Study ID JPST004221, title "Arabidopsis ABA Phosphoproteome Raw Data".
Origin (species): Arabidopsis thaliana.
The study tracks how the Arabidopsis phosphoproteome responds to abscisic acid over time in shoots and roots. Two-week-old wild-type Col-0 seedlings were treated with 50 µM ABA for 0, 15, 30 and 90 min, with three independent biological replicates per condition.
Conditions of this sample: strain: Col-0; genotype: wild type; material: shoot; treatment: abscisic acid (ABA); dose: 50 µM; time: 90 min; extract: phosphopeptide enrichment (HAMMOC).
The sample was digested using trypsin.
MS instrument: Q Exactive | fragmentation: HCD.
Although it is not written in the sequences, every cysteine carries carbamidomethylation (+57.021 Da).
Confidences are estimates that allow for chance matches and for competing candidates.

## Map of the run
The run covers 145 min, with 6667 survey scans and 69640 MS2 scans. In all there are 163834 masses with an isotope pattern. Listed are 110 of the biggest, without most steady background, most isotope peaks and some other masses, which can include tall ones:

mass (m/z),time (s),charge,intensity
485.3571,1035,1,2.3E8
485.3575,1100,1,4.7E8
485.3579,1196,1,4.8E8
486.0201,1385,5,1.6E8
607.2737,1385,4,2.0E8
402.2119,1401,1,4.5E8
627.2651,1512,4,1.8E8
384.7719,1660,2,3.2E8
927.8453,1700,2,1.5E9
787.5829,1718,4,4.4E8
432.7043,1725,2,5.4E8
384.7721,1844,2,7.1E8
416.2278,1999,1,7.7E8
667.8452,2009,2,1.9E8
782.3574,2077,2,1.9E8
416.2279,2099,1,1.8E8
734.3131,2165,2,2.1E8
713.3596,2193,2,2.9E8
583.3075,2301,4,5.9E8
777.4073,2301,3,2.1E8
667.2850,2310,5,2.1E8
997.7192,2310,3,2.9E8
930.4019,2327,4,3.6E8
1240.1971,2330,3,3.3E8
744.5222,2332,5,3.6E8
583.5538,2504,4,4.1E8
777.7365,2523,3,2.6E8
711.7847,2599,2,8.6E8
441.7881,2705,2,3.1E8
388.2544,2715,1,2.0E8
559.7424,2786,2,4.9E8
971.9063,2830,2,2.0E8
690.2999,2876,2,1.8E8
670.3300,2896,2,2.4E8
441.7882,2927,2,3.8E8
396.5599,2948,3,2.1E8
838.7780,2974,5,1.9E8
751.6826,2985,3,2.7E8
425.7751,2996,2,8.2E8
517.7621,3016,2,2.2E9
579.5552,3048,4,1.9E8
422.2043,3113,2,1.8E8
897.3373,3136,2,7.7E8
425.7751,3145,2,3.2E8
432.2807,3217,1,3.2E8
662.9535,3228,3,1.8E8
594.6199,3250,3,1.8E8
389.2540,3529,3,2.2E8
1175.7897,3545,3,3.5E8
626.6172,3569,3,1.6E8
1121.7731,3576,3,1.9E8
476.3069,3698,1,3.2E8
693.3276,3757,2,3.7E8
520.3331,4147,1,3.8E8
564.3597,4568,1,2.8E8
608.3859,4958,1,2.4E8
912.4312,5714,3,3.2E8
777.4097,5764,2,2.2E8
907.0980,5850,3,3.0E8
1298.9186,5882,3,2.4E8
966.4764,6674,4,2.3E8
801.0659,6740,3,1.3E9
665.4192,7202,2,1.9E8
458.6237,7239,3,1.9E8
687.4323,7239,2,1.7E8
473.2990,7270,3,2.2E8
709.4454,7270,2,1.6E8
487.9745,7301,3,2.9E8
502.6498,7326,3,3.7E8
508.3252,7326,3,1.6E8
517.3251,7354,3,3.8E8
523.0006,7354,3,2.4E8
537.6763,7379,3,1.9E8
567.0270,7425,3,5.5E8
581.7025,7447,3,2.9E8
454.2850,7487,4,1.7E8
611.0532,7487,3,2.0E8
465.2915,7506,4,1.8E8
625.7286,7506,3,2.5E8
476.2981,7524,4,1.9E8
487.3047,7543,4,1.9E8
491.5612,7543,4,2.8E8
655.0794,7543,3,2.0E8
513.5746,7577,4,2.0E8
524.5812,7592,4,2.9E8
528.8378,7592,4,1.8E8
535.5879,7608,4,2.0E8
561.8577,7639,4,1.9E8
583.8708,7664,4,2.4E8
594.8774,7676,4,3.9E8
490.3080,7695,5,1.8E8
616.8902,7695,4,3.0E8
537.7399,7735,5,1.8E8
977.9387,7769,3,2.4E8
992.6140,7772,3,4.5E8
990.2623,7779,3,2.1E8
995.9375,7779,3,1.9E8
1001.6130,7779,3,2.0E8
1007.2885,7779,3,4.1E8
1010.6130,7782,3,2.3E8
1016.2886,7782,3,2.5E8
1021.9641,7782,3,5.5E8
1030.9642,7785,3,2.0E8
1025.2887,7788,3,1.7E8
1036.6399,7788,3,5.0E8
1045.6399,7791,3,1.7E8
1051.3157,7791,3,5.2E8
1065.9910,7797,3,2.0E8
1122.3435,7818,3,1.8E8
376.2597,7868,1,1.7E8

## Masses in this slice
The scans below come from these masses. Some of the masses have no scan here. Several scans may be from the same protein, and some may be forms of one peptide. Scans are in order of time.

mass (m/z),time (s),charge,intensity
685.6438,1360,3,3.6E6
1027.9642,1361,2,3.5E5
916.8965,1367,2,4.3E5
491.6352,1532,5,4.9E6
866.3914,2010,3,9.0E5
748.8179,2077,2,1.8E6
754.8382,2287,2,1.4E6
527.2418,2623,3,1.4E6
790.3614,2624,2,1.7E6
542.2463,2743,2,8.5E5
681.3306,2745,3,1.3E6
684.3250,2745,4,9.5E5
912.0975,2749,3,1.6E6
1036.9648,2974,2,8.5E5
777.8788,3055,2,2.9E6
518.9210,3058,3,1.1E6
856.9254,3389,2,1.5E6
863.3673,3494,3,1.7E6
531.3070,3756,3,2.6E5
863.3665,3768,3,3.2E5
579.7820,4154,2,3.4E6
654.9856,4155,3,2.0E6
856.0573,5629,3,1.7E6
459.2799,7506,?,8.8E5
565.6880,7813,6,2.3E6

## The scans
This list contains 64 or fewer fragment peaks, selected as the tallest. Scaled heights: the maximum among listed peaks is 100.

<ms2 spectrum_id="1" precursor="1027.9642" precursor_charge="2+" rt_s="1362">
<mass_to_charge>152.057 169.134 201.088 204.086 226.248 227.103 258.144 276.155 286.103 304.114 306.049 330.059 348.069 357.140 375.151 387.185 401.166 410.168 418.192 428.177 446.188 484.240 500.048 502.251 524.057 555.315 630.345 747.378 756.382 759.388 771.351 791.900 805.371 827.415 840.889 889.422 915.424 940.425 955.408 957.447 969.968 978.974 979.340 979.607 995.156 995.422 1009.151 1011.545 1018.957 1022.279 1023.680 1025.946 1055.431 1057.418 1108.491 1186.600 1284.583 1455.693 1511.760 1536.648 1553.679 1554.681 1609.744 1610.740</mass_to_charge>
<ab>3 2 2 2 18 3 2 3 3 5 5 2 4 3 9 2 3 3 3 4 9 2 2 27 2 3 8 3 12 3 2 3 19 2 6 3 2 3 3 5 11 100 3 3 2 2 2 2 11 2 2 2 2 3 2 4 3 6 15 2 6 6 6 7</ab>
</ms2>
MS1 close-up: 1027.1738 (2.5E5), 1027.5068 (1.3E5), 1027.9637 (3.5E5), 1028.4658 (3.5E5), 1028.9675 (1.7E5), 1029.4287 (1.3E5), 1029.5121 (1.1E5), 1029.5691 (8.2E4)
Identified fragments: 276.155: y(2) +EK, 502.251: y(4) +PE, 630.345: y(5) +K, 759.388: y(6) +E, 1055.431: y(8) +S[Phospho]E, 1284.583: y(10) +TK, 1609.744: y(13) +PVE, 805.371: y(13) 2+, 840.889: y(14) 2+ +A, 304.114: b(3) +SSE, 375.151: b(4) +A, 446.188: b(5) +A, 771.351: b(8) +PVE, 1553.679: b(14), 258.144: y(2)-H2O, 387.185: y(3)-H2O, 484.240: y(4)-H2O, 957.447: y(8)-H3PO4, 1186.600: y(10)-H3PO4, 1511.760: y(13)-H3PO4, 756.382: y(13)-H3PO4 2+, 791.900: y(14)-H3PO4 2+, 827.415: y(15)-H3PO4 2+, 286.103: b(3)-H2O, 357.140: b(4)-H2O, 428.177: b(5)-H2O, 1455.693: b(14)-H3PO4, 1536.648: b(14)-NH3, 418.192: a(5), 978.974: parent-H3PO4 2+, 1018.957: parent-H2O 2+, 201.088: int EA, 227.103: int PE, 555.315: int PVETK, 1554.681: b(14) 13C, 1610.740: y(13) 13C
Proposed peptides:
- SSEAAPVETKS[Phospho]EEKPEEK: 98%
Source protein: Patellin-1 (PATL1, Q56WK6)

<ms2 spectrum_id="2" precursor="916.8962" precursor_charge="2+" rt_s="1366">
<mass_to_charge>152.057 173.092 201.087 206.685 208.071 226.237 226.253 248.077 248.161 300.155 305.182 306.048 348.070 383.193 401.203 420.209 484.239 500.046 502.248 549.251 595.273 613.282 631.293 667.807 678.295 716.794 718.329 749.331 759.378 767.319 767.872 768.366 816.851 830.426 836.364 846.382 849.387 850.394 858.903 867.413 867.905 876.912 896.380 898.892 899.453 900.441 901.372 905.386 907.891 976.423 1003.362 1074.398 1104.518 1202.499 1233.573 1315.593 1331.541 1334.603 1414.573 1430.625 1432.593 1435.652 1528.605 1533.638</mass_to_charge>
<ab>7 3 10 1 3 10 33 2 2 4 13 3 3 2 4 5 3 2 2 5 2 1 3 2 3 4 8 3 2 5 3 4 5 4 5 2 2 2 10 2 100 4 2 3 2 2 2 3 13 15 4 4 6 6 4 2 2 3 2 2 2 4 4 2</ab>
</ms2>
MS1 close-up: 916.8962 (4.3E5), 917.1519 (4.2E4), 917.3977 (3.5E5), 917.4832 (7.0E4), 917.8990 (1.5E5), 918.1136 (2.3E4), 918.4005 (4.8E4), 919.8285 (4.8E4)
Identified fragments: 248.161: y(2) +TK, 305.182: y(3) +G, 420.209: y(4) +D, 549.251: y(5) +E, 678.295: y(6) +E, 749.331: y(7) +A, 836.364: y(8) +S, 1003.362: y(9) +S[Phospho], 1074.398: y(10) +A, 1202.499: y(11) +K, 1331.541: y(12) +E, 1432.593: y(13) +T, 716.794: y(13) 2+, 1533.638: y(14) +T, 767.319: y(14) 2+, 816.851: y(15) 2+ +V, 201.087: b(2) +AE, 300.155: b(3) +V, 401.203: b(4) +T, 502.248: b(5) +T, 631.293: b(6) +E, 830.426: b(8) +KA, 1528.605: b(14), 905.386: y(9)-H3PO4, 976.423: y(10)-H3PO4, 1104.518: y(11)-H3PO4, 1334.603: y(13)-H3PO4, 1414.573: y(13)-H2O, 667.807: y(13)-H3PO4 2+, 1435.652: y(14)-H3PO4, 718.329: y(14)-H3PO4 2+, 767.872: y(15)-H3PO4 2+, 383.193: b(4)-H2O, 484.239: b(5)-H2O, 613.282: b(6)-H2O, 899.453: b(9)-H3PO4, 1315.593: b(13)-H3PO4, 1430.625: b(14)-H3PO4, 173.092: a(2), 867.905: parent-H3PO4 2+, 907.891: parent-H2O 2+
Proposed peptides:
- AEVTTEKAS[Phospho]SAEEDGTK: 95%
Source protein: Patellin-1 (PATL1, Q56WK6)

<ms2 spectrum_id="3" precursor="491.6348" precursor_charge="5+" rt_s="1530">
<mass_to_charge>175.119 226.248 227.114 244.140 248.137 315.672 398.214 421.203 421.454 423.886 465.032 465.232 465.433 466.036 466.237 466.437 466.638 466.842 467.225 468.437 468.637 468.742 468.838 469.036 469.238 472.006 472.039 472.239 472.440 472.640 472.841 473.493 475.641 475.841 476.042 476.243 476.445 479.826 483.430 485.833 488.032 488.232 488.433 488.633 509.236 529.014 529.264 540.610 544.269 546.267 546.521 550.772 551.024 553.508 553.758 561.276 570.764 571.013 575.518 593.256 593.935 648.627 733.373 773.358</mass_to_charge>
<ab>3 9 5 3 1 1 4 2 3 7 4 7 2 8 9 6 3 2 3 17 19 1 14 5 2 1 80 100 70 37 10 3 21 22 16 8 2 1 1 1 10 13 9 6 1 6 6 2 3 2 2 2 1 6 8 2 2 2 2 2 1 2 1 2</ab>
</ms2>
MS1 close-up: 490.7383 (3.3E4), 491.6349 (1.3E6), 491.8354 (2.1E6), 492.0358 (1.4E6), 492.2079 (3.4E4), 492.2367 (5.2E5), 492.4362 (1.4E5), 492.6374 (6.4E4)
Identified fragments: 175.119: y(1) +R, 467.225: y(3) +YE, 593.256: y(10) 2+, 509.236: y(13) 3+ +PSR, 244.140: b(2) +SR, 398.214: b(4) +PG, 248.137: b(5) 2+ +P, 773.358: b(7) +YD, 465.232: b(8) 2+ +R, 423.886: b(11) 3+ +PSR, 544.269: y(10)-H3PO4 2+, 227.114: b(2)-NH3, 472.039: parent-H3PO4 5+, 488.032: parent-H2O 5+, 488.232: parent-NH3 5+, 472.239: parent-H3PO4 5+ 13C, 472.440: parent-H3PO4 5+ 13C2, 472.640: parent-H3PO4 5+ 13C3, 488.433: parent-NH3 5+ 13C, 488.633: parent-NH3 5+ 13C2
Proposed peptides:
- SRPGPYDRPSRPGGRPSS[Phospho]YER: 55%
- SRPGPYDRPSRPGGRPS[Phospho]SYER: 30%
The fragments leave the site open.
Source protein: Glycine-rich RNA-binding protein RZ1B (RZ1B, O22703)

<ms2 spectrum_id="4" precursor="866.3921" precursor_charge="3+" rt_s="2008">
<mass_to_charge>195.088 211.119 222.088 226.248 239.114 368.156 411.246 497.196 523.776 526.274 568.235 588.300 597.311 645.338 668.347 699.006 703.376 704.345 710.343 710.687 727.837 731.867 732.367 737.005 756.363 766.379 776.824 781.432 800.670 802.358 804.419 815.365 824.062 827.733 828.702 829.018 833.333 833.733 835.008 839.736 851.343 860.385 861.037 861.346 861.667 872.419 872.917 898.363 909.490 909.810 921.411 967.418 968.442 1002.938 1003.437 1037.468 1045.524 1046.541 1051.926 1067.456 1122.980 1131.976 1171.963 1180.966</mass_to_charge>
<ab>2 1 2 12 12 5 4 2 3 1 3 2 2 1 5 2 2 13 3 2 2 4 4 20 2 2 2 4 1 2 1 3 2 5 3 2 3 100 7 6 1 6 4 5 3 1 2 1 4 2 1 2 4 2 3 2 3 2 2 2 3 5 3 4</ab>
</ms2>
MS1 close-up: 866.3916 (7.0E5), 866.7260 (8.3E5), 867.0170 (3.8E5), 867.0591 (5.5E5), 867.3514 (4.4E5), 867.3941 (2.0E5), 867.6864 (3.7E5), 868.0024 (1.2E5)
Identified fragments: 703.376: y(7), 804.419: y(8) +T, 1045.524: y(11) +PGS, 731.867: y(15) 2+, 815.365: y(16) 2+ +S[Phospho], 921.411: y(18) 2+ +PD, 756.363: b(7), 968.442: b(9) +PD, 776.824: b(14) 2+, 766.379: y(16)-H3PO4 2+, 872.419: y(18)-H3PO4 2+, 1037.468: b(10)-H3PO4, 727.837: b(14)-H3PO4 2+, 833.733: parent-H3PO4 3+, 860.385: parent-H2O 3+, 732.367: y(15) 2+ 13C, 872.917: y(18)-H3PO4 2+ 13C
Proposed peptides:
- SSVDPNRPDS[Phospho]SSSRPGSTPSSSGLR: 80%
Source protein: T6D22.13 (At1g08050, Q9LN03), if the peptide is right

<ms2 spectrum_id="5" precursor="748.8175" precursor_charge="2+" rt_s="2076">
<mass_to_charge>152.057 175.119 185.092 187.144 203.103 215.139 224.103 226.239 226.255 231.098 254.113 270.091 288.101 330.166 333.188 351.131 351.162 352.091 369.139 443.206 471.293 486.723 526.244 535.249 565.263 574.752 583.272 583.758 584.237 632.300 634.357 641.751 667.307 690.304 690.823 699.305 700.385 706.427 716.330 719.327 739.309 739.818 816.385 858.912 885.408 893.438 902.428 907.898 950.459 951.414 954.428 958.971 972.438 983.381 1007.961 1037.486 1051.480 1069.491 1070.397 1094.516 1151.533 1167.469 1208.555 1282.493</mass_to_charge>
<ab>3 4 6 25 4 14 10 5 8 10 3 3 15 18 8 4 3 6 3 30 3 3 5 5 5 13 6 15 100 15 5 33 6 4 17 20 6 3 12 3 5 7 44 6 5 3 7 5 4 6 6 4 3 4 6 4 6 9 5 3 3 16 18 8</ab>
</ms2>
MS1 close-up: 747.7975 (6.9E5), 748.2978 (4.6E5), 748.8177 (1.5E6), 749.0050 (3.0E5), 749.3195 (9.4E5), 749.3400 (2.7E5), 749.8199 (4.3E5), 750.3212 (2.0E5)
Identified fragments: 175.119: y(1) +R, 333.188: y(3) +AS, 535.249: y(5) +SD, 632.300: y(6) +P, 719.327: y(7) +S, 816.385: y(8) +P, 983.381: y(9) +S[Phospho], 1167.469: y(11) +PS, 584.237: y(11) 2+, 1282.493: y(12) +D, 641.751: y(12) 2+, 215.139: b(2) +TL, 330.166: b(3) +D, 351.162: y(7)-H2O 2+, 885.408: y(9)-H3PO4, 443.206: y(9)-H3PO4 2+, 972.438: y(10)-H3PO4, 486.723: y(10)-H3PO4 2+, 1069.491: y(11)-H3PO4, 583.272: b(6)-H3PO4, 187.144: a(2), 739.818: parent-H2O 2+, 185.092: int PS, 352.091: int PSS[Phospho]
Proposed peptides:
- TLDPSS[Phospho]PSPSDASR: 99%
Source protein: T6D22.13 (At1g08050, Q9LN03)

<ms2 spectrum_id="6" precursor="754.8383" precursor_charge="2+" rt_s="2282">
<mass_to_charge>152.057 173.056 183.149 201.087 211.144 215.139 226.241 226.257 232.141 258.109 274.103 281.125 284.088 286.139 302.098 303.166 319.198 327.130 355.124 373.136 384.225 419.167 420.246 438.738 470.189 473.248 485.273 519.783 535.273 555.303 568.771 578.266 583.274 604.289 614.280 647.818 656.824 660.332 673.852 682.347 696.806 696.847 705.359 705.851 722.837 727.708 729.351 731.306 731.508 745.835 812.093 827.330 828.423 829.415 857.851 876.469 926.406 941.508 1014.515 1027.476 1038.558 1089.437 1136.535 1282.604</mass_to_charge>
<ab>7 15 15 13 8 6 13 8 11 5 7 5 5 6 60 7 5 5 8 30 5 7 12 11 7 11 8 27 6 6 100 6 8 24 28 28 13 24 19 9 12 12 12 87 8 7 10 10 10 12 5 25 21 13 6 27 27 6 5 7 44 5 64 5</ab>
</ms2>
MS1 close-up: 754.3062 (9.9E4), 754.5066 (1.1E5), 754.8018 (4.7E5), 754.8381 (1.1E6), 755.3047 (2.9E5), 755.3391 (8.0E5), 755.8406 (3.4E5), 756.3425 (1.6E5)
Identified fragments: 660.332: y(6), 827.330: y(7) +S[Phospho], 926.406: y(8) +V, 1136.535: y(10) +PI, 568.771: y(10) 2+, 604.289: y(11) 2+ +A, 173.056: b(2) +DG, 302.098: b(3) +E, 373.136: b(4) +A, 470.189: b(5) +P, 583.274: b(6) +I, 682.347: b(7) +V, 729.351: y(7)-H3PO4, 828.423: y(8)-H3PO4, 941.508: y(9)-H3PO4, 1038.558: y(10)-H3PO4, 519.783: y(10)-H3PO4 2+, 555.303: y(11)-H3PO4 2+, 284.088: b(3)-H2O, 355.124: b(4)-H2O, 274.103: a(3), 705.851: parent-H3PO4 2+, 745.835: parent-H2O 2+, 183.149: int PI-CO, 201.087: int EA, 211.144: int PI, 258.109: int GEA
Proposed peptides:
- DGEAPIVS[Phospho]PNSSQK: 98%
Source protein: At1g74860 (At1g74860, Q9SSG6)

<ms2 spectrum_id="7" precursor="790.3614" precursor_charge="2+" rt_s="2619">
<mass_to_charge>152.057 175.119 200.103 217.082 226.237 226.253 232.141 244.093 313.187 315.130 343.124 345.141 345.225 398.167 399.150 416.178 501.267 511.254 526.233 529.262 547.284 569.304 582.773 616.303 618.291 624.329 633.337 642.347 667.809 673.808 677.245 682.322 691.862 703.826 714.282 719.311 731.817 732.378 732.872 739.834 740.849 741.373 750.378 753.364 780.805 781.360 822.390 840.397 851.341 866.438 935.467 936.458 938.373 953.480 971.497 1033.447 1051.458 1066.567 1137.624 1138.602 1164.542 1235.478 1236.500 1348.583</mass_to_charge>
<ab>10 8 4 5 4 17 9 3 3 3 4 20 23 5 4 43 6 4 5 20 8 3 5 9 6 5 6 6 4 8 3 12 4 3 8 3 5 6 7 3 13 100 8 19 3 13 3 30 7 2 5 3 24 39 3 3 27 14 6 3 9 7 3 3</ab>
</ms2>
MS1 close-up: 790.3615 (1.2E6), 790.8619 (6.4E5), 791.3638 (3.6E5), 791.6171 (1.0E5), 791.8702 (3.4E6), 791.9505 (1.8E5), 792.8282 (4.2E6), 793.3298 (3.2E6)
Identified fragments: 175.119: y(1) +R, 232.141: y(2) +G, 345.225: y(3) +L, 547.284: y(5) +SD, 714.282: y(6) +S[Phospho], 851.341: y(7) +H, 938.373: y(8) +S, 1051.458: y(9) +L, 526.233: y(9) 2+, 1164.542: y(10) +I, 582.773: y(10) 2+, 618.291: y(11) 2+ +A, 682.322: y(12) 2+ +Q, 739.834: y(13) 2+ +D, 217.082: b(2) +TD, 345.141: b(3) +Q, 416.178: b(4) +A, 529.262: b(5) +I, 642.347: b(6) +L, 866.438: b(8) +SH, 1348.583: b(12), 616.303: y(6)-H3PO4, 753.364: y(7)-H3PO4, 840.397: y(8)-H3PO4, 953.480: y(9)-H3PO4, 1066.567: y(10)-H3PO4, 569.304: y(11)-H3PO4 2+, 633.337: y(12)-H3PO4 2+, 673.808: y(12)-NH3 2+, 398.167: b(4)-H2O, 399.150: b(4)-NH3, 511.254: b(5)-H2O, 624.329: b(6)-H2O, 935.467: b(9)-H3PO4, 501.267: a(5), 741.373: parent-H3PO4 2+, 781.360: parent-H2O 2+, 200.103: int QA, 244.093: int DQ, 313.187: int QAI, 315.130: int DQA
Proposed peptides:
- TDQAILSHS[Phospho]SDLGR: 99%
Source protein: Probable protein phosphatase 2C 10 (At1g34750, Q9S9Z7)

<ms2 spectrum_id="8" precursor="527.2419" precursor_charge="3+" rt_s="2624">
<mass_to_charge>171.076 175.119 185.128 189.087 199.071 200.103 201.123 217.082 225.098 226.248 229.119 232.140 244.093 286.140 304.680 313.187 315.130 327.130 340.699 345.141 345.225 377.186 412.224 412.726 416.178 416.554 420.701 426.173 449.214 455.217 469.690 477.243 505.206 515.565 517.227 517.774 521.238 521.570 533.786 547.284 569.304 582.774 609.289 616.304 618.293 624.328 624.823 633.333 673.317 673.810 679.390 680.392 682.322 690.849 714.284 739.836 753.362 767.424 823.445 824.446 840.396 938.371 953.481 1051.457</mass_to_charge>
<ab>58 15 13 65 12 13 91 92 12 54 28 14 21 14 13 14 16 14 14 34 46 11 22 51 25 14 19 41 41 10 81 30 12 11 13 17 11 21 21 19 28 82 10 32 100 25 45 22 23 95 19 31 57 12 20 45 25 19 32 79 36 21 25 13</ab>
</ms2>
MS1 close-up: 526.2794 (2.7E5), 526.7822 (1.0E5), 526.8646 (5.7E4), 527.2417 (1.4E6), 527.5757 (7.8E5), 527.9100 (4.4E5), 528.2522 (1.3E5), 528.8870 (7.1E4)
Same neutral mass as scan 7, at another charge and at about the same time. Recurring here: that scan's y(5), y(6), y(8), y(9), y(10) 2+, y(11) 2+, y(12) 2+ and y(13) 2+.
Identified fragments: 175.119: y(1) +R, 232.140: y(2) +G, 345.225: y(3) +L, 547.284: y(5) +SD, 714.284: y(6) +S[Phospho], 426.173: y(7) 2+ +H, 938.371: y(8) +S, 469.690: y(8) 2+, 1051.457: y(9) +L, 582.774: y(10) 2+ +I, 618.293: y(11) 2+ +A, 682.322: y(12) 2+ +Q, 455.217: y(12) 3+, 739.836: y(13) 2+ +D, 217.082: b(2) +TD, 345.141: b(3) +Q, 416.178: b(4) +A, 517.227: b(9) 2+, 616.304: y(6)-H3PO4, 753.362: y(7)-H3PO4, 377.186: y(7)-H3PO4 2+, 840.396: y(8)-H3PO4, 420.701: y(8)-H3PO4 2+, 953.481: y(9)-H3PO4, 477.243: y(9)-H3PO4 2+, 533.786: y(10)-H3PO4 2+, 569.304: y(11)-H3PO4 2+, 609.289: y(11)-H2O 2+, 633.333: y(12)-H3PO4 2+, 673.317: y(12)-H2O 2+, 673.810: y(12)-NH3 2+, 690.849: y(13)-H3PO4 2+, 199.071: b(2)-H2O, 327.130: b(3)-H2O, 189.087: a(2), 521.238: parent-H2O 3+, 521.570: parent-NH3 3+, 185.128: int AI, 200.103: int QA, 201.123: int LS, 225.098: int SH, 229.119: int DL, 244.093: int DQ, 286.140: int DLG, 313.187: int QAI, 315.130: int DQA
Proposed peptides:
- TDQAILSHS[Phospho]SDLGR: 99%
Source protein: Probable protein phosphatase 2C 10 (At1g34750, Q9S9Z7)

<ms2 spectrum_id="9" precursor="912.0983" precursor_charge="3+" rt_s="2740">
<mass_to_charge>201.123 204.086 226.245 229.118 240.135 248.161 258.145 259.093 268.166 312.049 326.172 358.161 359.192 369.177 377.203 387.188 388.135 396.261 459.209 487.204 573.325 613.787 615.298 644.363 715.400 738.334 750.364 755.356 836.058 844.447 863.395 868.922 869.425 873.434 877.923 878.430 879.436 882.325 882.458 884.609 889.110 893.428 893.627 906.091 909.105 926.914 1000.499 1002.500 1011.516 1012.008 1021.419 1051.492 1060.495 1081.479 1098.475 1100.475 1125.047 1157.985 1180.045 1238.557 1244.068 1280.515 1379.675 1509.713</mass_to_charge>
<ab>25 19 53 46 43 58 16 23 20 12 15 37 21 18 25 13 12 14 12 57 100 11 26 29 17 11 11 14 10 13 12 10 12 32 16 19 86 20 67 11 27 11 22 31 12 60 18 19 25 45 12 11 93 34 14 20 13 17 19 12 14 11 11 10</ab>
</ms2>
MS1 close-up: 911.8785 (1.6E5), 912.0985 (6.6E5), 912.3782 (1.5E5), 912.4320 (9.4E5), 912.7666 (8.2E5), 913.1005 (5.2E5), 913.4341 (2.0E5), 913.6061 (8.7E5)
Identified fragments: 248.161: y(2) +TK, 377.203: y(3) +E, 573.325: y(5) +PV, 644.363: y(6) +A, 715.400: y(7) +A, 844.447: y(8) +E, 1098.475: y(10) +S[Phospho]S, 613.787: y(11) 2+ +K, 926.914: y(17) 2+, 1060.495: y(20) 2+ +PAV, 836.058: y(23) 3+ +EEK, 229.118: b(2) +VE, 358.161: b(3) +E, 487.204: b(4) +E, 615.298: b(5) +K, 882.458: b(8) +PAV, 1379.675: b(13), 1081.479: b(20) 2+, 1244.068: b(23) 2+ +PVE, 359.192: y(3)-H2O, 1000.499: y(10)-H3PO4, 877.923: y(17)-H3PO4 2+, 1051.492: y(20)-H2O 2+, 201.123: a(2), 459.209: a(4), 879.436: parent-H3PO4 3+, 906.091: parent-H2O 3+, 240.135: int PAA, 258.145: int EK, 259.093: int EE, 268.166: int PAV, 326.172: int PVE, 369.177: int PAAE, 387.188: int EEK, 388.135: int EEE, 396.261: int KPAV, 878.430: y(17)-H3PO4 2+ 13C
Proposed peptides:
- VEEEKPAVPAAEEEKS[Phospho]SEAAPVETK: 55%
- VEEEKPAVPAAEEEKSS[Phospho]EAAPVETK: 45%
The fragments leave the site open.
Source protein: Patellin-1 (PATL1, Q56WK6)

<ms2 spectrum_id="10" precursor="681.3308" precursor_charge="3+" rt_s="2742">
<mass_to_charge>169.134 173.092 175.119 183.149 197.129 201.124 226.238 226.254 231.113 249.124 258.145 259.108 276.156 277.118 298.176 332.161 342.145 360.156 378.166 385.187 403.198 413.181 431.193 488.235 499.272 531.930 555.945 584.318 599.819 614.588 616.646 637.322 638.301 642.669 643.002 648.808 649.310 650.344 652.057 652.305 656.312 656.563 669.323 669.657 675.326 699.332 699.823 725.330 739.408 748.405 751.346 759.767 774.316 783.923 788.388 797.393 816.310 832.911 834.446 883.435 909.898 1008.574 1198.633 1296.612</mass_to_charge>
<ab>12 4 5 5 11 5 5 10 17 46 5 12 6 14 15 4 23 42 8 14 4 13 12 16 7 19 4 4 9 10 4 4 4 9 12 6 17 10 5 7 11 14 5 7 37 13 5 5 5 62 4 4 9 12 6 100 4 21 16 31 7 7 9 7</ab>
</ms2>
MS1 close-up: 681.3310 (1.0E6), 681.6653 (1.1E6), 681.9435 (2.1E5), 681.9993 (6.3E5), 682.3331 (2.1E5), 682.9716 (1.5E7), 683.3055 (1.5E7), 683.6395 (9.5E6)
Identified fragments: 276.156: y(2) +EK, 1296.612: y(10), 648.808: y(10) 2+, 699.332: y(11) 2+ +T, 797.393: y(13) 2+ +PV, 832.911: y(14) 2+ +A, 883.435: y(15) 2+ +T, 277.118: b(2) +EF, 378.166: b(3) +T, 258.145: y(2)-H2O, 488.235: y(4)-H3PO4, 1198.633: y(10)-H3PO4, 599.819: y(10)-H3PO4 2+, 650.344: y(11)-H3PO4 2+, 748.405: y(13)-H3PO4 2+, 788.388: y(13)-H2O 2+, 783.923: y(14)-H3PO4 2+, 834.446: y(15)-H3PO4 2+, 259.108: b(2)-H2O, 360.156: b(3)-H2O, 431.193: b(4)-H2O, 249.124: a(2), 675.326: parent-H2O 3+, 169.134: int PV-CO, 173.092: int TA, 197.129: int PV, 201.124: int VT, 298.176: int PVT
Proposed peptides:
- EFTAPVTPVKEEKT[Phospho]EEK: 90%
Source protein: Patellin-1 (PATL1, Q56WK6)

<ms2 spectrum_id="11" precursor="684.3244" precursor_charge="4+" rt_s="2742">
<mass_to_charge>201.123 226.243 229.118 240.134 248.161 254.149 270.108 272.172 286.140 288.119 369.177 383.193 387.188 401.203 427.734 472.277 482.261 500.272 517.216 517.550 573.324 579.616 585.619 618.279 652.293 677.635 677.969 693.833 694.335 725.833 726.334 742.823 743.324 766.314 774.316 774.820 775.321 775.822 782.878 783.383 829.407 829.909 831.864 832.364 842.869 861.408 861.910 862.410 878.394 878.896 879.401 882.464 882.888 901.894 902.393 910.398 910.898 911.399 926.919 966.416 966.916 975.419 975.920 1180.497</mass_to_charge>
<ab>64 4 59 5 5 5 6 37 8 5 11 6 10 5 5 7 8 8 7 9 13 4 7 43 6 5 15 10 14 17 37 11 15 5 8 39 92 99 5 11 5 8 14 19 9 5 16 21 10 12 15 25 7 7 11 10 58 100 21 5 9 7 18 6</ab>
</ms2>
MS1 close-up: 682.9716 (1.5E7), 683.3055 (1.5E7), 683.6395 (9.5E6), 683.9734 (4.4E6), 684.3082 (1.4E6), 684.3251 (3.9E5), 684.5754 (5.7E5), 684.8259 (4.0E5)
Identified fragments: 248.161: y(2) +TK, 573.324: y(5) +PVE, 742.823: y(13) 2+, 842.869: y(15) 2+ +AE, 878.394: y(16) 2+ +A, 926.919: y(17) 2+ +P, 618.279: y(17) 3+, 229.118: b(2) +VE, 783.383: b(7), 882.464: b(8) +V, 862.410: b(16) 2+, 693.833: y(13)-H3PO4 2+, 829.407: y(16)-H3PO4 2+, 694.335: b(6)-H2O, 383.193: b(7)-H2O 2+, 201.123: a(2), 240.134: int PAA, 369.177: int PAAE, 387.188: int EEK, 743.324: y(13) 2+ 13C, 829.909: y(16)-H3PO4 2+ 13C, 878.896: y(16) 2+ 13C, 879.401: y(16) 2+ 13C2
Proposed peptides:
- VEEEKPAVPAAEEEKSS[Phospho]EAAPVETK: 55%
- VEEEKPAVPAAEEEKS[Phospho]SEAAPVETK: 35%
The fragments leave the site open.
Source protein: Patellin-1 (PATL1, Q56WK6)

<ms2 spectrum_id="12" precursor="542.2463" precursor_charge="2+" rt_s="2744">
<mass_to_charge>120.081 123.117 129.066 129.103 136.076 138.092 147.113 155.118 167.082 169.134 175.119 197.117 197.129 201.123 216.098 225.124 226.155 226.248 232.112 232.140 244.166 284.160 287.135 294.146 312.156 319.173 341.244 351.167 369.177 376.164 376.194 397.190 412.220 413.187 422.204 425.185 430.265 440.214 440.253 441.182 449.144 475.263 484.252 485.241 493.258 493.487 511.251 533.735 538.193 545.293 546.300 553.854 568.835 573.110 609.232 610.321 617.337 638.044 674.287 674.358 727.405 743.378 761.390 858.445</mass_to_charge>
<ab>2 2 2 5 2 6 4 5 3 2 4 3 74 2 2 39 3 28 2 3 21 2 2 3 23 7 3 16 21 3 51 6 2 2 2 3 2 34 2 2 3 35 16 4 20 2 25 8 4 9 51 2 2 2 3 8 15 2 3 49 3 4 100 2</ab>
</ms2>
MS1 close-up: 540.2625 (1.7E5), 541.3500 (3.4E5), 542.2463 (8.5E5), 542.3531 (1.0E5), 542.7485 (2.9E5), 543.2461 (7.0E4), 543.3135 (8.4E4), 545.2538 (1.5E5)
Identified fragments: 175.119: y(1) +R, 232.140: y(2) +G, 319.173: y(3) +S, 376.194: y(4) +G, 475.263: y(5) +V, 546.300: y(6) +A, 617.337: y(7) +A, 674.358: y(8) +G, 761.390: y(9) +S, 538.193: b(5), 609.232: b(6) +A, 743.378: y(9)-H2O, 225.124: b(2)-H3PO4, 312.156: b(3)-H3PO4, 369.177: b(4)-H3PO4, 449.144: b(4)-H2O, 440.214: b(5)-H3PO4, 511.251: b(6)-H3PO4, 610.321: b(7)-H3PO4, 493.258: parent-H3PO4 2+, 533.735: parent-NH3 2+, 129.066: int GA, 201.123: int IS, 216.098: int SGA, 287.135: int SGAA
Proposed peptides:
- [Acetyl]-S[Phospho]ISGAAVGSGR: 99%
Source protein: Phospholipase/carboxylesterase/thioesterase domain-containing protein (AN1_LOCUS22807, A0A654G2P9)

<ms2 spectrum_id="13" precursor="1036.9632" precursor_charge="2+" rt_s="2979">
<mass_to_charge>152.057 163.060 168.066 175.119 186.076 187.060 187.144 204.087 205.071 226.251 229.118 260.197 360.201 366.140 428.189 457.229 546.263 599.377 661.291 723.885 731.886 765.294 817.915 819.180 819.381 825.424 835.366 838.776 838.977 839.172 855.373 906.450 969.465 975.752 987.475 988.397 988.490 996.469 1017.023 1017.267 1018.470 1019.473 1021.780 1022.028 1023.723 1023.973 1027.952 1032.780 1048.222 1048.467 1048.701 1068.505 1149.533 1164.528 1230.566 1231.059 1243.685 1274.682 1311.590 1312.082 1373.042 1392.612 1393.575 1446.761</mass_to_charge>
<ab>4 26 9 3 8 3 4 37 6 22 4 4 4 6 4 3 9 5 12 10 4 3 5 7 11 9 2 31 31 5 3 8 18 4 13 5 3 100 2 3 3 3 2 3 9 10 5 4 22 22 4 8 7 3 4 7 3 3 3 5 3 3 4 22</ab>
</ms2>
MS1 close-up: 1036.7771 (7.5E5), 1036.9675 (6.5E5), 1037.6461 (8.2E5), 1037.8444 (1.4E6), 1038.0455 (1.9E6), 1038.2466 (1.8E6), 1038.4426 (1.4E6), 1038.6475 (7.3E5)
Identified fragments: no assignments
Proposed peptides: none found

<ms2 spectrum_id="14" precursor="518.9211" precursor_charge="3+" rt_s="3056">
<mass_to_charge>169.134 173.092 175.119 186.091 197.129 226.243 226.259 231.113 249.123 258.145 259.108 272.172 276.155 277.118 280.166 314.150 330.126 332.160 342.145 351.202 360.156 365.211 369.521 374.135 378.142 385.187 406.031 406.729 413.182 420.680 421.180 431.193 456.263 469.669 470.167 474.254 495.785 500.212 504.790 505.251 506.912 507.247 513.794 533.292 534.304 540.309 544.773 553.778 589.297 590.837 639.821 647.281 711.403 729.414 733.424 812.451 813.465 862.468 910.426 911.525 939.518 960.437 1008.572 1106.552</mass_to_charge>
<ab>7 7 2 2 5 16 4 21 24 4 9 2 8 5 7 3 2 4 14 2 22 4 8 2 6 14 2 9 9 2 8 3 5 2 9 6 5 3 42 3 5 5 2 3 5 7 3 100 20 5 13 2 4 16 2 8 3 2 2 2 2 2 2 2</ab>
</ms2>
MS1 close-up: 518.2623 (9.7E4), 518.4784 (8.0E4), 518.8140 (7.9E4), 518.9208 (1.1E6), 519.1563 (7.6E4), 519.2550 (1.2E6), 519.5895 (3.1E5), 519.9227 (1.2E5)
Against scan 10, this peptide measures about 487.23 Da lighter. Recurring here: scan 10's b(2) and y(2). Shifted by that mass, divided by the ion's charge: scan 10's y(13) 2+ to 553.778 (y(9) 2+ here), y(14) 2+ to 589.297 (y(10) 2+ here), y(15) 2+ to 639.821 (y(11) 2+ here).
Identified fragments: 276.155: y(2) +EK, 533.292: y(4) +KE, 729.414: y(6) +PV, 365.211: y(6) 2+, 910.426: y(7) +T[Phospho], 505.251: y(8) 2+ +V, 1106.552: y(9) +P, 553.778: y(9) 2+, 589.297: y(10) 2+ +A, 639.821: y(11) 2+ +T, 277.118: b(2) +EF, 258.145: y(2)-H2O, 711.403: y(6)-H2O, 812.451: y(7)-H3PO4, 406.729: y(7)-H3PO4 2+, 911.525: y(8)-H3PO4, 456.263: y(8)-H3PO4 2+, 1008.572: y(9)-H3PO4, 504.790: y(9)-H3PO4 2+, 544.773: y(9)-H2O 2+, 540.309: y(10)-H3PO4 2+, 590.837: y(11)-H3PO4 2+, 259.108: b(2)-H2O, 360.156: b(3)-H2O, 431.193: b(4)-H2O, 249.123: a(2), 169.134: int PV-CO, 173.092: int TA, 197.129: int PV, 378.142: int PVT[Phospho]
Proposed peptides:
- EFTAPVT[Phospho]PVKEEK: 99%
Source protein: Patellin-1 (PATL1, Q56WK6)

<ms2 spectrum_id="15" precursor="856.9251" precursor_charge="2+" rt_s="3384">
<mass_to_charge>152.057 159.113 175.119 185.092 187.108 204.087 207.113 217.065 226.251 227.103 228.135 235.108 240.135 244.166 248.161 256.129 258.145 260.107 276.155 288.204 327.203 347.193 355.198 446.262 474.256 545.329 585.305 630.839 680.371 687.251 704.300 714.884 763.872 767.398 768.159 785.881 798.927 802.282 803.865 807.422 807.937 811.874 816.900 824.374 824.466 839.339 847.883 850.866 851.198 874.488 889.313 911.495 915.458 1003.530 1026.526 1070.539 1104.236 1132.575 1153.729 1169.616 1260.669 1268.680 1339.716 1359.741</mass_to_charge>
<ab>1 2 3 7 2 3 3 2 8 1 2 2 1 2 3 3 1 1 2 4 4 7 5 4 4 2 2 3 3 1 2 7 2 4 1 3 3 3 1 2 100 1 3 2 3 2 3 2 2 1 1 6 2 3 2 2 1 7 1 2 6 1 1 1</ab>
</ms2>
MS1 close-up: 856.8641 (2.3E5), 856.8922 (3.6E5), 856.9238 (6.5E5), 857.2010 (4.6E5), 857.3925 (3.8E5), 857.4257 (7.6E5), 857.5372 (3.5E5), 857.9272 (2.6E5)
Identified fragments: 276.155: y(2) +EK, 347.193: y(3) +A, 446.262: y(4) +V, 545.329: y(5) +V, 874.488: y(8) +ETV, 1003.530: y(9) +E, 1132.575: y(10) +E, 1260.669: y(11) +K, 630.839: y(11) 2+, 1359.741: y(12) +V, 680.371: y(12) 2+, 763.872: y(13) 2+ +S[Phospho], 187.108: b(2) +SV, 258.145: y(2)-H2O, 714.884: y(13)-H3PO4 2+, 256.129: b(3)-H3PO4, 355.198: b(4)-H3PO4, 1070.539: b(10)-H3PO4, 1169.616: b(11)-H3PO4, 585.305: b(11)-H3PO4 2+, 1268.680: b(12)-H3PO4, 1339.716: b(13)-H3PO4, 159.113: a(2), 807.937: parent-H3PO4 2+
Proposed peptides:
- SVS[Phospho]VKEEETVVVAEK: 99%
Source protein: Patellin-1 (PATL1, Q56WK6)

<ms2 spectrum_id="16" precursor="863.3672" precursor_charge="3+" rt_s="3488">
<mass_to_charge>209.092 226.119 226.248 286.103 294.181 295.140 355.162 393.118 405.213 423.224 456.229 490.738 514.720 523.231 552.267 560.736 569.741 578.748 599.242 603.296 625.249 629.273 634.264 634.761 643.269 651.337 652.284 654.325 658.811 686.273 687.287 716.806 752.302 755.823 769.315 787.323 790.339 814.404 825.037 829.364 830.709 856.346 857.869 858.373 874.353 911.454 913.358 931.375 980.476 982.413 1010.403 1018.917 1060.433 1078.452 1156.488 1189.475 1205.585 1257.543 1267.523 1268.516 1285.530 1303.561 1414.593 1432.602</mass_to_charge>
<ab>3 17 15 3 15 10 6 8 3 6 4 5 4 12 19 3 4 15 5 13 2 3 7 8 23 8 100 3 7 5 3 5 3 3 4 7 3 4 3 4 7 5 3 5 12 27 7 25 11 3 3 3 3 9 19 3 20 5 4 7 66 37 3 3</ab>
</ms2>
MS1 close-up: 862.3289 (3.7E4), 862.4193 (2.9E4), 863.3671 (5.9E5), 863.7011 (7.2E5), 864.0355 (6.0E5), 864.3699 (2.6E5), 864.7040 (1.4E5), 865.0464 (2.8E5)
Identified fragments: 294.181: y(2) +FK, 423.224: y(3) +E, 552.267: y(4) +E, 651.337: y(5) +V, 814.404: y(6) +Y, 911.454: y(7) +P, 456.229: y(7) 2+, 1078.452: y(8) +S[Phospho], 1303.561: y(10) +PQ, 652.284: y(10) 2+, 1432.602: y(11) +E, 716.806: y(11) 2+, 829.364: y(13) 2+ +PQ, 857.869: y(14) 2+ +G, 599.242: b(6), 686.273: b(7) +S, 787.323: b(8) +T, 874.353: b(9) +S, 931.375: b(10) +G, 514.720: b(11) 2+ +P, 1156.488: b(12) +Q, 578.748: b(12) 2+, 1285.530: b(13) +E, 643.269: b(13) 2+, 755.823: b(15) 2+ +PQ, 1018.917: b(19) 2+, 405.213: y(3)-H2O, 980.476: y(8)-H3PO4, 1060.433: y(8)-H2O, 490.738: y(8)-H3PO4 2+, 1189.475: y(9)-NH3, 1205.585: y(10)-H3PO4, 603.296: y(10)-H3PO4 2+, 1414.593: y(11)-H2O, 286.103: b(3)-H2O, 769.315: b(8)-H2O, 856.346: b(9)-H2O, 913.358: b(10)-H2O, 569.741: b(12)-H2O 2+, 1267.523: b(13)-H2O, 634.264: b(13)-H2O 2+, 634.761: b(13)-NH3 2+, 790.339: b(16)-H3PO4 2+, 1257.543: a(13), 830.709: parent-H3PO4 3+, 226.119: int PQ, 355.162: int PQE, 393.118: int PQS[Phospho], 752.302: int PQS[Phospho]PYV, 858.373: y(14) 2+ 13C
Proposed peptides:
- SSEASHSTSGPQEPQS[Phospho]PYVEEFK: 99%
Source protein: Chaperone protein dnaJ 10 (ATJ10, Q8GYX8)

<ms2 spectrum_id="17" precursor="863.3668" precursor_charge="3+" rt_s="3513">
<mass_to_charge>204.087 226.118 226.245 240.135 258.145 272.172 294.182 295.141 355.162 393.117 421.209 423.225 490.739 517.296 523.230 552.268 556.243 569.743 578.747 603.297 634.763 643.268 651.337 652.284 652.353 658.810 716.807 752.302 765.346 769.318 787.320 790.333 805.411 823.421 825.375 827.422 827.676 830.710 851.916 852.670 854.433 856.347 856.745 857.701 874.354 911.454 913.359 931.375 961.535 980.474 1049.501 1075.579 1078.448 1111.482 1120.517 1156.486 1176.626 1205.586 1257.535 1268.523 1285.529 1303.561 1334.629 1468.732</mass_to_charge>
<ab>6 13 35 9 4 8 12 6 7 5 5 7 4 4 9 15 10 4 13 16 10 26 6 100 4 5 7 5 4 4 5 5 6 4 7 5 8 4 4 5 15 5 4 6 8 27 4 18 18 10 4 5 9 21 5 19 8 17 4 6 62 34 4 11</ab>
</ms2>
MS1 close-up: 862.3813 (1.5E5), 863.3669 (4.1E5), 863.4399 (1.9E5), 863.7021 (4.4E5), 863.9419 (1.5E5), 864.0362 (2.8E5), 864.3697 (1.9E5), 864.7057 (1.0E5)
The same precursor as scan 16 and at about the same time. Recurring here: that scan's y(3), y(4), y(5), y(7), y(8), y(10), y(10) 2+ and y(11) 2+.
Identified fragments: 294.182: y(2) +FK, 423.225: y(3) +E, 552.268: y(4) +E, 651.337: y(5) +V, 911.454: y(7) +PY, 1078.448: y(8) +S[Phospho], 1303.561: y(10) +PQ, 652.284: y(10) 2+, 716.807: y(11) 2+ +E, 787.320: b(8), 874.354: b(9) +S, 931.375: b(10) +G, 1156.486: b(12) +PQ, 578.747: b(12) 2+, 1285.529: b(13) +E, 643.268: b(13) 2+, 980.474: y(8)-H3PO4, 490.739: y(8)-H3PO4 2+, 1205.586: y(10)-H3PO4, 603.297: y(10)-H3PO4 2+, 1334.629: y(11)-H3PO4, 769.318: b(8)-H2O, 856.347: b(9)-H2O, 913.359: b(10)-H2O, 569.743: b(12)-H2O 2+, 790.333: b(16)-H3PO4 2+, 1257.535: a(13), 830.710: parent-H3PO4 3+, 226.118: int PQ, 355.162: int PQE, 393.117: int PQS[Phospho], 752.302: int PQS[Phospho]PYV
Proposed peptides:
- SSEASHSTSGPQEPQS[Phospho]PYVEEFK: 99%
Source protein: Chaperone protein dnaJ 10 (ATJ10, Q8GYX8)
Probably co-isolated: EKYETNPALYGELAK/2 at m/z 863.44, with 258.145: b(2), 421.209: b(3), 517.296: y(5), 765.346: b(6), 961.535: y(9), 1075.579: y(10), 1176.626: y(11), 1468.732: y(13)

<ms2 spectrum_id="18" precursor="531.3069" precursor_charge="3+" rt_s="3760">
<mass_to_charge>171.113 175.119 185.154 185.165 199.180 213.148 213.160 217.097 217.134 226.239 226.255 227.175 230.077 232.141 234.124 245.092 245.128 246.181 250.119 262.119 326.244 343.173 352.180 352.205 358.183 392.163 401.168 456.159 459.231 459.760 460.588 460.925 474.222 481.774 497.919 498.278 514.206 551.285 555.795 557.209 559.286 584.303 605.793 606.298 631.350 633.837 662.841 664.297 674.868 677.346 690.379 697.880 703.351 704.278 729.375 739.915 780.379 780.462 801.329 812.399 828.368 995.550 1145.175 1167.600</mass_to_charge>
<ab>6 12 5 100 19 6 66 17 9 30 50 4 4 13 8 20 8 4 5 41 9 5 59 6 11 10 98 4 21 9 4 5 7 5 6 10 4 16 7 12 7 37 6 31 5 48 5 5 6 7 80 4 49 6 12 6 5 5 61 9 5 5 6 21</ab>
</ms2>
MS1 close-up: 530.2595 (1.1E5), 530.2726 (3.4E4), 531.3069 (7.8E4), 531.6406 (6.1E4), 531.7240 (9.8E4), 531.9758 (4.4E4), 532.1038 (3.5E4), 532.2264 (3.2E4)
Identified fragments: 246.181: y(2) +VK, 780.462: y(7), 995.550: y(10) +GGT, 498.278: y(10) 2+, 555.795: y(11) 2+ +D, 1167.600: y(12) +G, 584.303: y(12) 2+, 633.837: y(13) 2+ +V, 690.379: y(14) 2+ +I, 460.588: y(14) 3+, 739.915: y(15) 2+ +V, 213.160: b(2) +LV, 326.244: b(3) +I, 185.165: a(2), 230.077: int GDG, 460.925: y(14) 3+ 13C
Proposed peptides:
- LVIVGDGGTGKTTFVK: 99%
Source protein: GTP-binding nuclear protein Ran-1 (RAN1, P41916) (or a close relative)

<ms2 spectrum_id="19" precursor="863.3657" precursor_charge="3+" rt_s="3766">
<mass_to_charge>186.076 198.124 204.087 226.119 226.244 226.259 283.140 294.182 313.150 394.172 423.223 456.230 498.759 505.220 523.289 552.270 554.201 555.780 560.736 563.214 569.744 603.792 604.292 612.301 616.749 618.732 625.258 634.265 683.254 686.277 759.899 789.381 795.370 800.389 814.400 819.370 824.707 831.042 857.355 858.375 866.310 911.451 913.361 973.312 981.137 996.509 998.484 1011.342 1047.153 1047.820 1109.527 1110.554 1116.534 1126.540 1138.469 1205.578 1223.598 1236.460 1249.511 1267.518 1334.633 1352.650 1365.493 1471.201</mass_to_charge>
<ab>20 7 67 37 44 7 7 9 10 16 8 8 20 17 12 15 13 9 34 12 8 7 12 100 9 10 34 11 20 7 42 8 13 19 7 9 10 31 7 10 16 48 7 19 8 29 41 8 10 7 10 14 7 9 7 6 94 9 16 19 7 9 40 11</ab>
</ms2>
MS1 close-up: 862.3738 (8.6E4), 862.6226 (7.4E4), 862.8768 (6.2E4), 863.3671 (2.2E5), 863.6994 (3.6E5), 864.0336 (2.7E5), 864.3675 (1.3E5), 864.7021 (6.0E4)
Identified fragments: 294.182: y(2) +FK, 423.223: y(3) +E, 552.270: y(4) +E, 814.400: y(6) +YV, 911.451: y(7) +P, 456.230: y(7) 2+, 998.484: y(8) +S, 1126.540: y(9) +Q, 1223.598: y(10) +P, 612.301: y(10) 2+, 1352.650: y(11) +E, 789.381: y(13) 2+ +PQ, 1011.342: b(10), 1236.460: b(12) +PQ, 618.732: b(12) 2+, 1365.493: b(13) +E, 683.254: b(13) 2+, 1109.527: y(9)-NH3, 1205.578: y(10)-H2O, 603.792: y(10)-NH3 2+, 1334.633: y(11)-H2O, 913.361: b(10)-H3PO4, 1138.469: b(12)-H3PO4, 569.744: b(12)-H3PO4 2+, 1267.518: b(13)-H3PO4, 634.265: b(13)-H3PO4 2+, 857.355: parent-H2O 3+, 198.124: int PQ-CO, 226.119: int PQ, 283.140: int GPQ, 313.150: int PQS
Proposed peptides:
- S[Phospho]SEASHSTSGPQEPQSPYVEEFK: 35%
- SSEASHSTS[Phospho]GPQEPQSPYVEEFK: 20%
- SSEASHST[Phospho]SGPQEPQSPYVEEFK: 15%
- SS[Phospho]EASHSTSGPQEPQSPYVEEFK: 10%
The fragments leave the site open.
Source protein: Chaperone protein dnaJ 10 (ATJ10, Q8GYX8), if the peptide is right

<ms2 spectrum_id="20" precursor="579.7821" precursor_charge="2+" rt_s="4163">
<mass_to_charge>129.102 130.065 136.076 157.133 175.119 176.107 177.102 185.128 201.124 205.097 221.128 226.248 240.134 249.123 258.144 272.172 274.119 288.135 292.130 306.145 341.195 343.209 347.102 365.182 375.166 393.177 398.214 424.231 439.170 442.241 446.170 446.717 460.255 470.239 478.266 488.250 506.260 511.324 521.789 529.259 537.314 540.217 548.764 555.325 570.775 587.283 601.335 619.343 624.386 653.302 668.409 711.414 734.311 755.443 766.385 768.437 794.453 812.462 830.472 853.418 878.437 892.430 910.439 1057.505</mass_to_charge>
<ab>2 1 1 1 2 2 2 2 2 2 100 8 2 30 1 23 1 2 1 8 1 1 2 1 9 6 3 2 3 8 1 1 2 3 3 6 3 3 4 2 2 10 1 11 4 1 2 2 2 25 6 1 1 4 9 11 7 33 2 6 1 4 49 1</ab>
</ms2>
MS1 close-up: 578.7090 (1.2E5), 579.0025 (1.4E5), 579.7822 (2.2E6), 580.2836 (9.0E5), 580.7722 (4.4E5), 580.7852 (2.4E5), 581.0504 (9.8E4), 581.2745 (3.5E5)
Identified fragments: 175.119: y(1) +R, 272.172: y(2) +P, 439.170: y(3) +S[Phospho], 540.217: y(4) +T, 653.302: y(5) +I, 766.385: y(6) +I, 853.418: y(7) +S, 910.439: y(8) +G, 1057.505: y(9) +F, 529.259: y(9) 2+, 249.123: b(2) +TF, 306.145: b(3) +G, 393.177: b(4) +S, 506.260: b(5) +I, 619.343: b(6) +I, 341.195: y(3)-H3PO4, 442.241: y(4)-H3PO4, 555.325: y(5)-H3PO4, 668.409: y(6)-H3PO4, 755.443: y(7)-H3PO4, 812.462: y(8)-H3PO4, 892.430: y(8)-H2O, 446.717: y(8)-H2O 2+, 288.135: b(3)-H2O, 375.166: b(4)-H2O, 488.250: b(5)-H2O, 601.335: b(6)-H2O, 221.128: a(2), 365.182: a(4), 478.266: a(5), 570.775: parent-H2O 2+, 177.102: int FG-CO, 201.124: int SI, 205.097: int FG, 240.134: int GSI-H2O, 258.144: int GSI, 274.119: int FGS-H2O, 292.130: int FGS
Proposed peptides:
- TFGSIITS[Phospho]PR: 99%
Source protein: Patellin-1 (PATL1, Q56WK6) (or a close relative)

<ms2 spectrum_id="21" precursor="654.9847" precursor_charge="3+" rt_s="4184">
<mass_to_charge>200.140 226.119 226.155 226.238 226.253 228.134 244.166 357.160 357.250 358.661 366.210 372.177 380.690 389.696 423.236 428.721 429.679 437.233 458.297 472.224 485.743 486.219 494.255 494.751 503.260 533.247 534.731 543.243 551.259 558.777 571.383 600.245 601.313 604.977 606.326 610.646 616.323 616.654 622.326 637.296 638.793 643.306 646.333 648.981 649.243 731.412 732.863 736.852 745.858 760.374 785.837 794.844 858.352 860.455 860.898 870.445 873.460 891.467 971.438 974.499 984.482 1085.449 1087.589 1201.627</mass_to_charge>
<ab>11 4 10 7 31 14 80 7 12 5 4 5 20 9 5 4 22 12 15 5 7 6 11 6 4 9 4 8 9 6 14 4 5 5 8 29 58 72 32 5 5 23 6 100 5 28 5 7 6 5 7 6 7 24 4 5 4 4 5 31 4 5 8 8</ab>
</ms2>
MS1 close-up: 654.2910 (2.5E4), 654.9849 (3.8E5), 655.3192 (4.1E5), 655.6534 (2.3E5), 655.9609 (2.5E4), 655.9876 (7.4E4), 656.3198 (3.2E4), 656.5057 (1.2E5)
Identified fragments: 244.166: y(2) +PK, 357.250: y(3) +L, 458.297: y(4) +T, 571.383: y(5) +L, 731.412: y(6) +C, 366.210: y(6) 2+, 860.455: y(7) +E, 974.499: y(8) +N, 1087.589: y(9) +L, 1201.627: y(10) +N, 601.313: y(10) 2+, 226.155: y(2)-H2O, 551.259: b(5)-H3PO4, 858.352: b(7)-H2O, 389.696: b(7)-H3PO4 2+, 429.679: b(7)-H2O 2+, 891.467: b(8)-H3PO4, 971.438: b(8)-H2O, 486.219: b(8)-H2O 2+, 503.260: b(9)-H3PO4 2+, 543.243: b(9)-H2O 2+, 794.844: b(13)-H2O 2+, 622.326: parent-H3PO4 3+, 648.981: parent-H2O 3+, 200.140: int LN-CO, 228.134: int LN
Proposed peptides:
- ES[Phospho]KSHLNLNECLTLPK: 55%
- ESKS[Phospho]HLNLNECLTLPK: 45%
The fragments leave the site open.
Source protein: T6D22.13 (At1g08050, Q9LN03)

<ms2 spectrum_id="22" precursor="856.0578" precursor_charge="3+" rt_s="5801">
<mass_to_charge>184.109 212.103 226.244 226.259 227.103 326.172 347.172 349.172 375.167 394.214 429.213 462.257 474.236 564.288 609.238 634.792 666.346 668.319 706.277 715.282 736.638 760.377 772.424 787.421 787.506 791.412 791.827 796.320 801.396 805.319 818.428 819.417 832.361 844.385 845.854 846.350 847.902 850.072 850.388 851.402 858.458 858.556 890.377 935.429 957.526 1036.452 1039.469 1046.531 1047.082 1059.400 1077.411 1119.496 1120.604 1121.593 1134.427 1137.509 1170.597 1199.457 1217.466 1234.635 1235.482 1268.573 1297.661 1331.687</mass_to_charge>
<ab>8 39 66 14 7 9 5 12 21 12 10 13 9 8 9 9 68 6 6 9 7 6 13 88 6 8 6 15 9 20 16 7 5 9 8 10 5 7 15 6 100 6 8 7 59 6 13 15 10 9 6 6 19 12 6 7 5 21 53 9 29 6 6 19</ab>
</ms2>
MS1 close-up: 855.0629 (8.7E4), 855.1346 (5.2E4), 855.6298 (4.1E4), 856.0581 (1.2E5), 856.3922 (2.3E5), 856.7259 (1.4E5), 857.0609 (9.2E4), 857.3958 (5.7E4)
Identified fragments: 349.172: y(3) +SDK, 462.257: y(4) +L, 787.421: y(7) +PEV, 394.214: y(7) 2+, 858.458: y(8) +A, 957.526: y(9) +V, 1234.635: y(11) +NY, 1331.687: y(12) +P, 666.346: y(12) 2+, 1077.411: b(9), 1134.427: b(10) +G, 1235.482: b(11) +T, 805.319: b(14) 2+ +PNY, 890.377: b(16) 2+ +VA, 1059.400: b(9)-H2O, 1036.452: b(10)-H3PO4, 1137.509: b(11)-H3PO4, 1217.466: b(11)-H2O, 609.238: b(11)-H2O 2+, 715.282: b(13)-NH3 2+, 796.320: b(14)-H2O 2+, 845.854: b(15)-H2O 2+, 850.388: parent-NH3 3+, 184.109: int PN-CO, 212.103: int PN, 227.103: int PE, 326.172: int PEV, 375.167: int PNY, 474.236: int PNYV, 846.350: b(15)-H2O 2+ 13C
Proposed peptides:
- EDGLLHT[Phospho]ACGTPNYVAPEVLSDK: 99%
Source protein: CBL-interacting serine/threonine-protein kinase 9 (CIPK9, Q9MAM1)

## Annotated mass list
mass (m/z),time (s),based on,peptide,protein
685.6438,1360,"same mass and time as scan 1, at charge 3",SSEAAPVETKS[Phospho]EEKPEEK,PATL1
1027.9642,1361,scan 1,SSEAAPVETKS[Phospho]EEKPEEK,PATL1
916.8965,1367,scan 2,AEVTTEKAS[Phospho]SAEEDGTK,PATL1
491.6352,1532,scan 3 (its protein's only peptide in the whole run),SRPGPYDRPSRPGGRPSS[Phospho]YER (site uncertain),RZ1B (rests on one peptide)
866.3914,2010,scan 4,SSVDPNRPDS[Phospho]SSSRPGSTPSSSGLR (uncertain),"T6D22.13 (Q9LN03), if the peptide is right"
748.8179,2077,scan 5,TLDPSS[Phospho]PSPSDASR,T6D22.13 (Q9LN03)
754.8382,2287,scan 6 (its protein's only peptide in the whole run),DGEAPIVS[Phospho]PNSSQK,At1g74860 (Q9SSG6) (rests on one peptide)
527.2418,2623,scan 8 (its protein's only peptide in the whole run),TDQAILSHS[Phospho]SDLGR,At1g34750 (rests on one peptide)
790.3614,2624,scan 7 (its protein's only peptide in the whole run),TDQAILSHS[Phospho]SDLGR,At1g34750 (rests on one peptide)
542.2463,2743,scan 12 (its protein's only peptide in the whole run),[Acetyl]-S[Phospho]ISGAAVGSGR,Phospholipase/carboxylesterase/thioesterase domain-containing protein (A0A654G2P9) (rests on one peptide)
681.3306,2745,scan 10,EFTAPVTPVKEEKT[Phospho]EEK,PATL1
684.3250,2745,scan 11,VEEEKPAVPAAEEEKSS[Phospho]EAAPVETK (site uncertain),PATL1
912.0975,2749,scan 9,VEEEKPAVPAAEEEKS[Phospho]SEAAPVETK (site uncertain),PATL1
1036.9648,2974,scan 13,no label,-
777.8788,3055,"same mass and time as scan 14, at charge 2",EFTAPVT[Phospho]PVKEEK,PATL1
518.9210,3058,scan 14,EFTAPVT[Phospho]PVKEEK,PATL1
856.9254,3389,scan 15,SVS[Phospho]VKEEETVVVAEK,PATL1
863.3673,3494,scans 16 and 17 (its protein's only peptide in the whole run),SSEASHSTSGPQEPQS[Phospho]PYVEEFK,ATJ10 (rests on one peptide)
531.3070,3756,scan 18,LVIVGDGGTGKTTFVK,RAN1 (or a close relative)
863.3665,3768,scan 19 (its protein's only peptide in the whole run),S[Phospho]SEASHSTSGPQEPQSPYVEEFK (only a guess),"ATJ10, if the peptide is right (rests on one peptide)"
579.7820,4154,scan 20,TFGSIITS[Phospho]PR,PATL1 (or a close relative)
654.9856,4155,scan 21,ES[Phospho]KSHLNLNECLTLPK (site uncertain),T6D22.13 (Q9LN03)
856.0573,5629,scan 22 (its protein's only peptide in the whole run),EDGLLHT[Phospho]ACGTPNYVAPEVLSDK,CIPK9 (rests on one peptide)
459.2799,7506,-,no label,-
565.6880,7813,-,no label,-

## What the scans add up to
- Scans 1, 2, 9, 10, 11, 14, 15 and 20: 7 peptides of Patellin-1 (PATL1, Q56WK6). These scans cover residues 69-83, 112-128, 153-202 and 421-430 of its 573 residues. 1 of the peptides could also come from a close relative.
- Scans 5 and 21: 2 peptides of T6D22.13 (At1g08050, Q9LN03). These scans cover residues 9-38 of its 641 residues. Scan 4 may belong here too.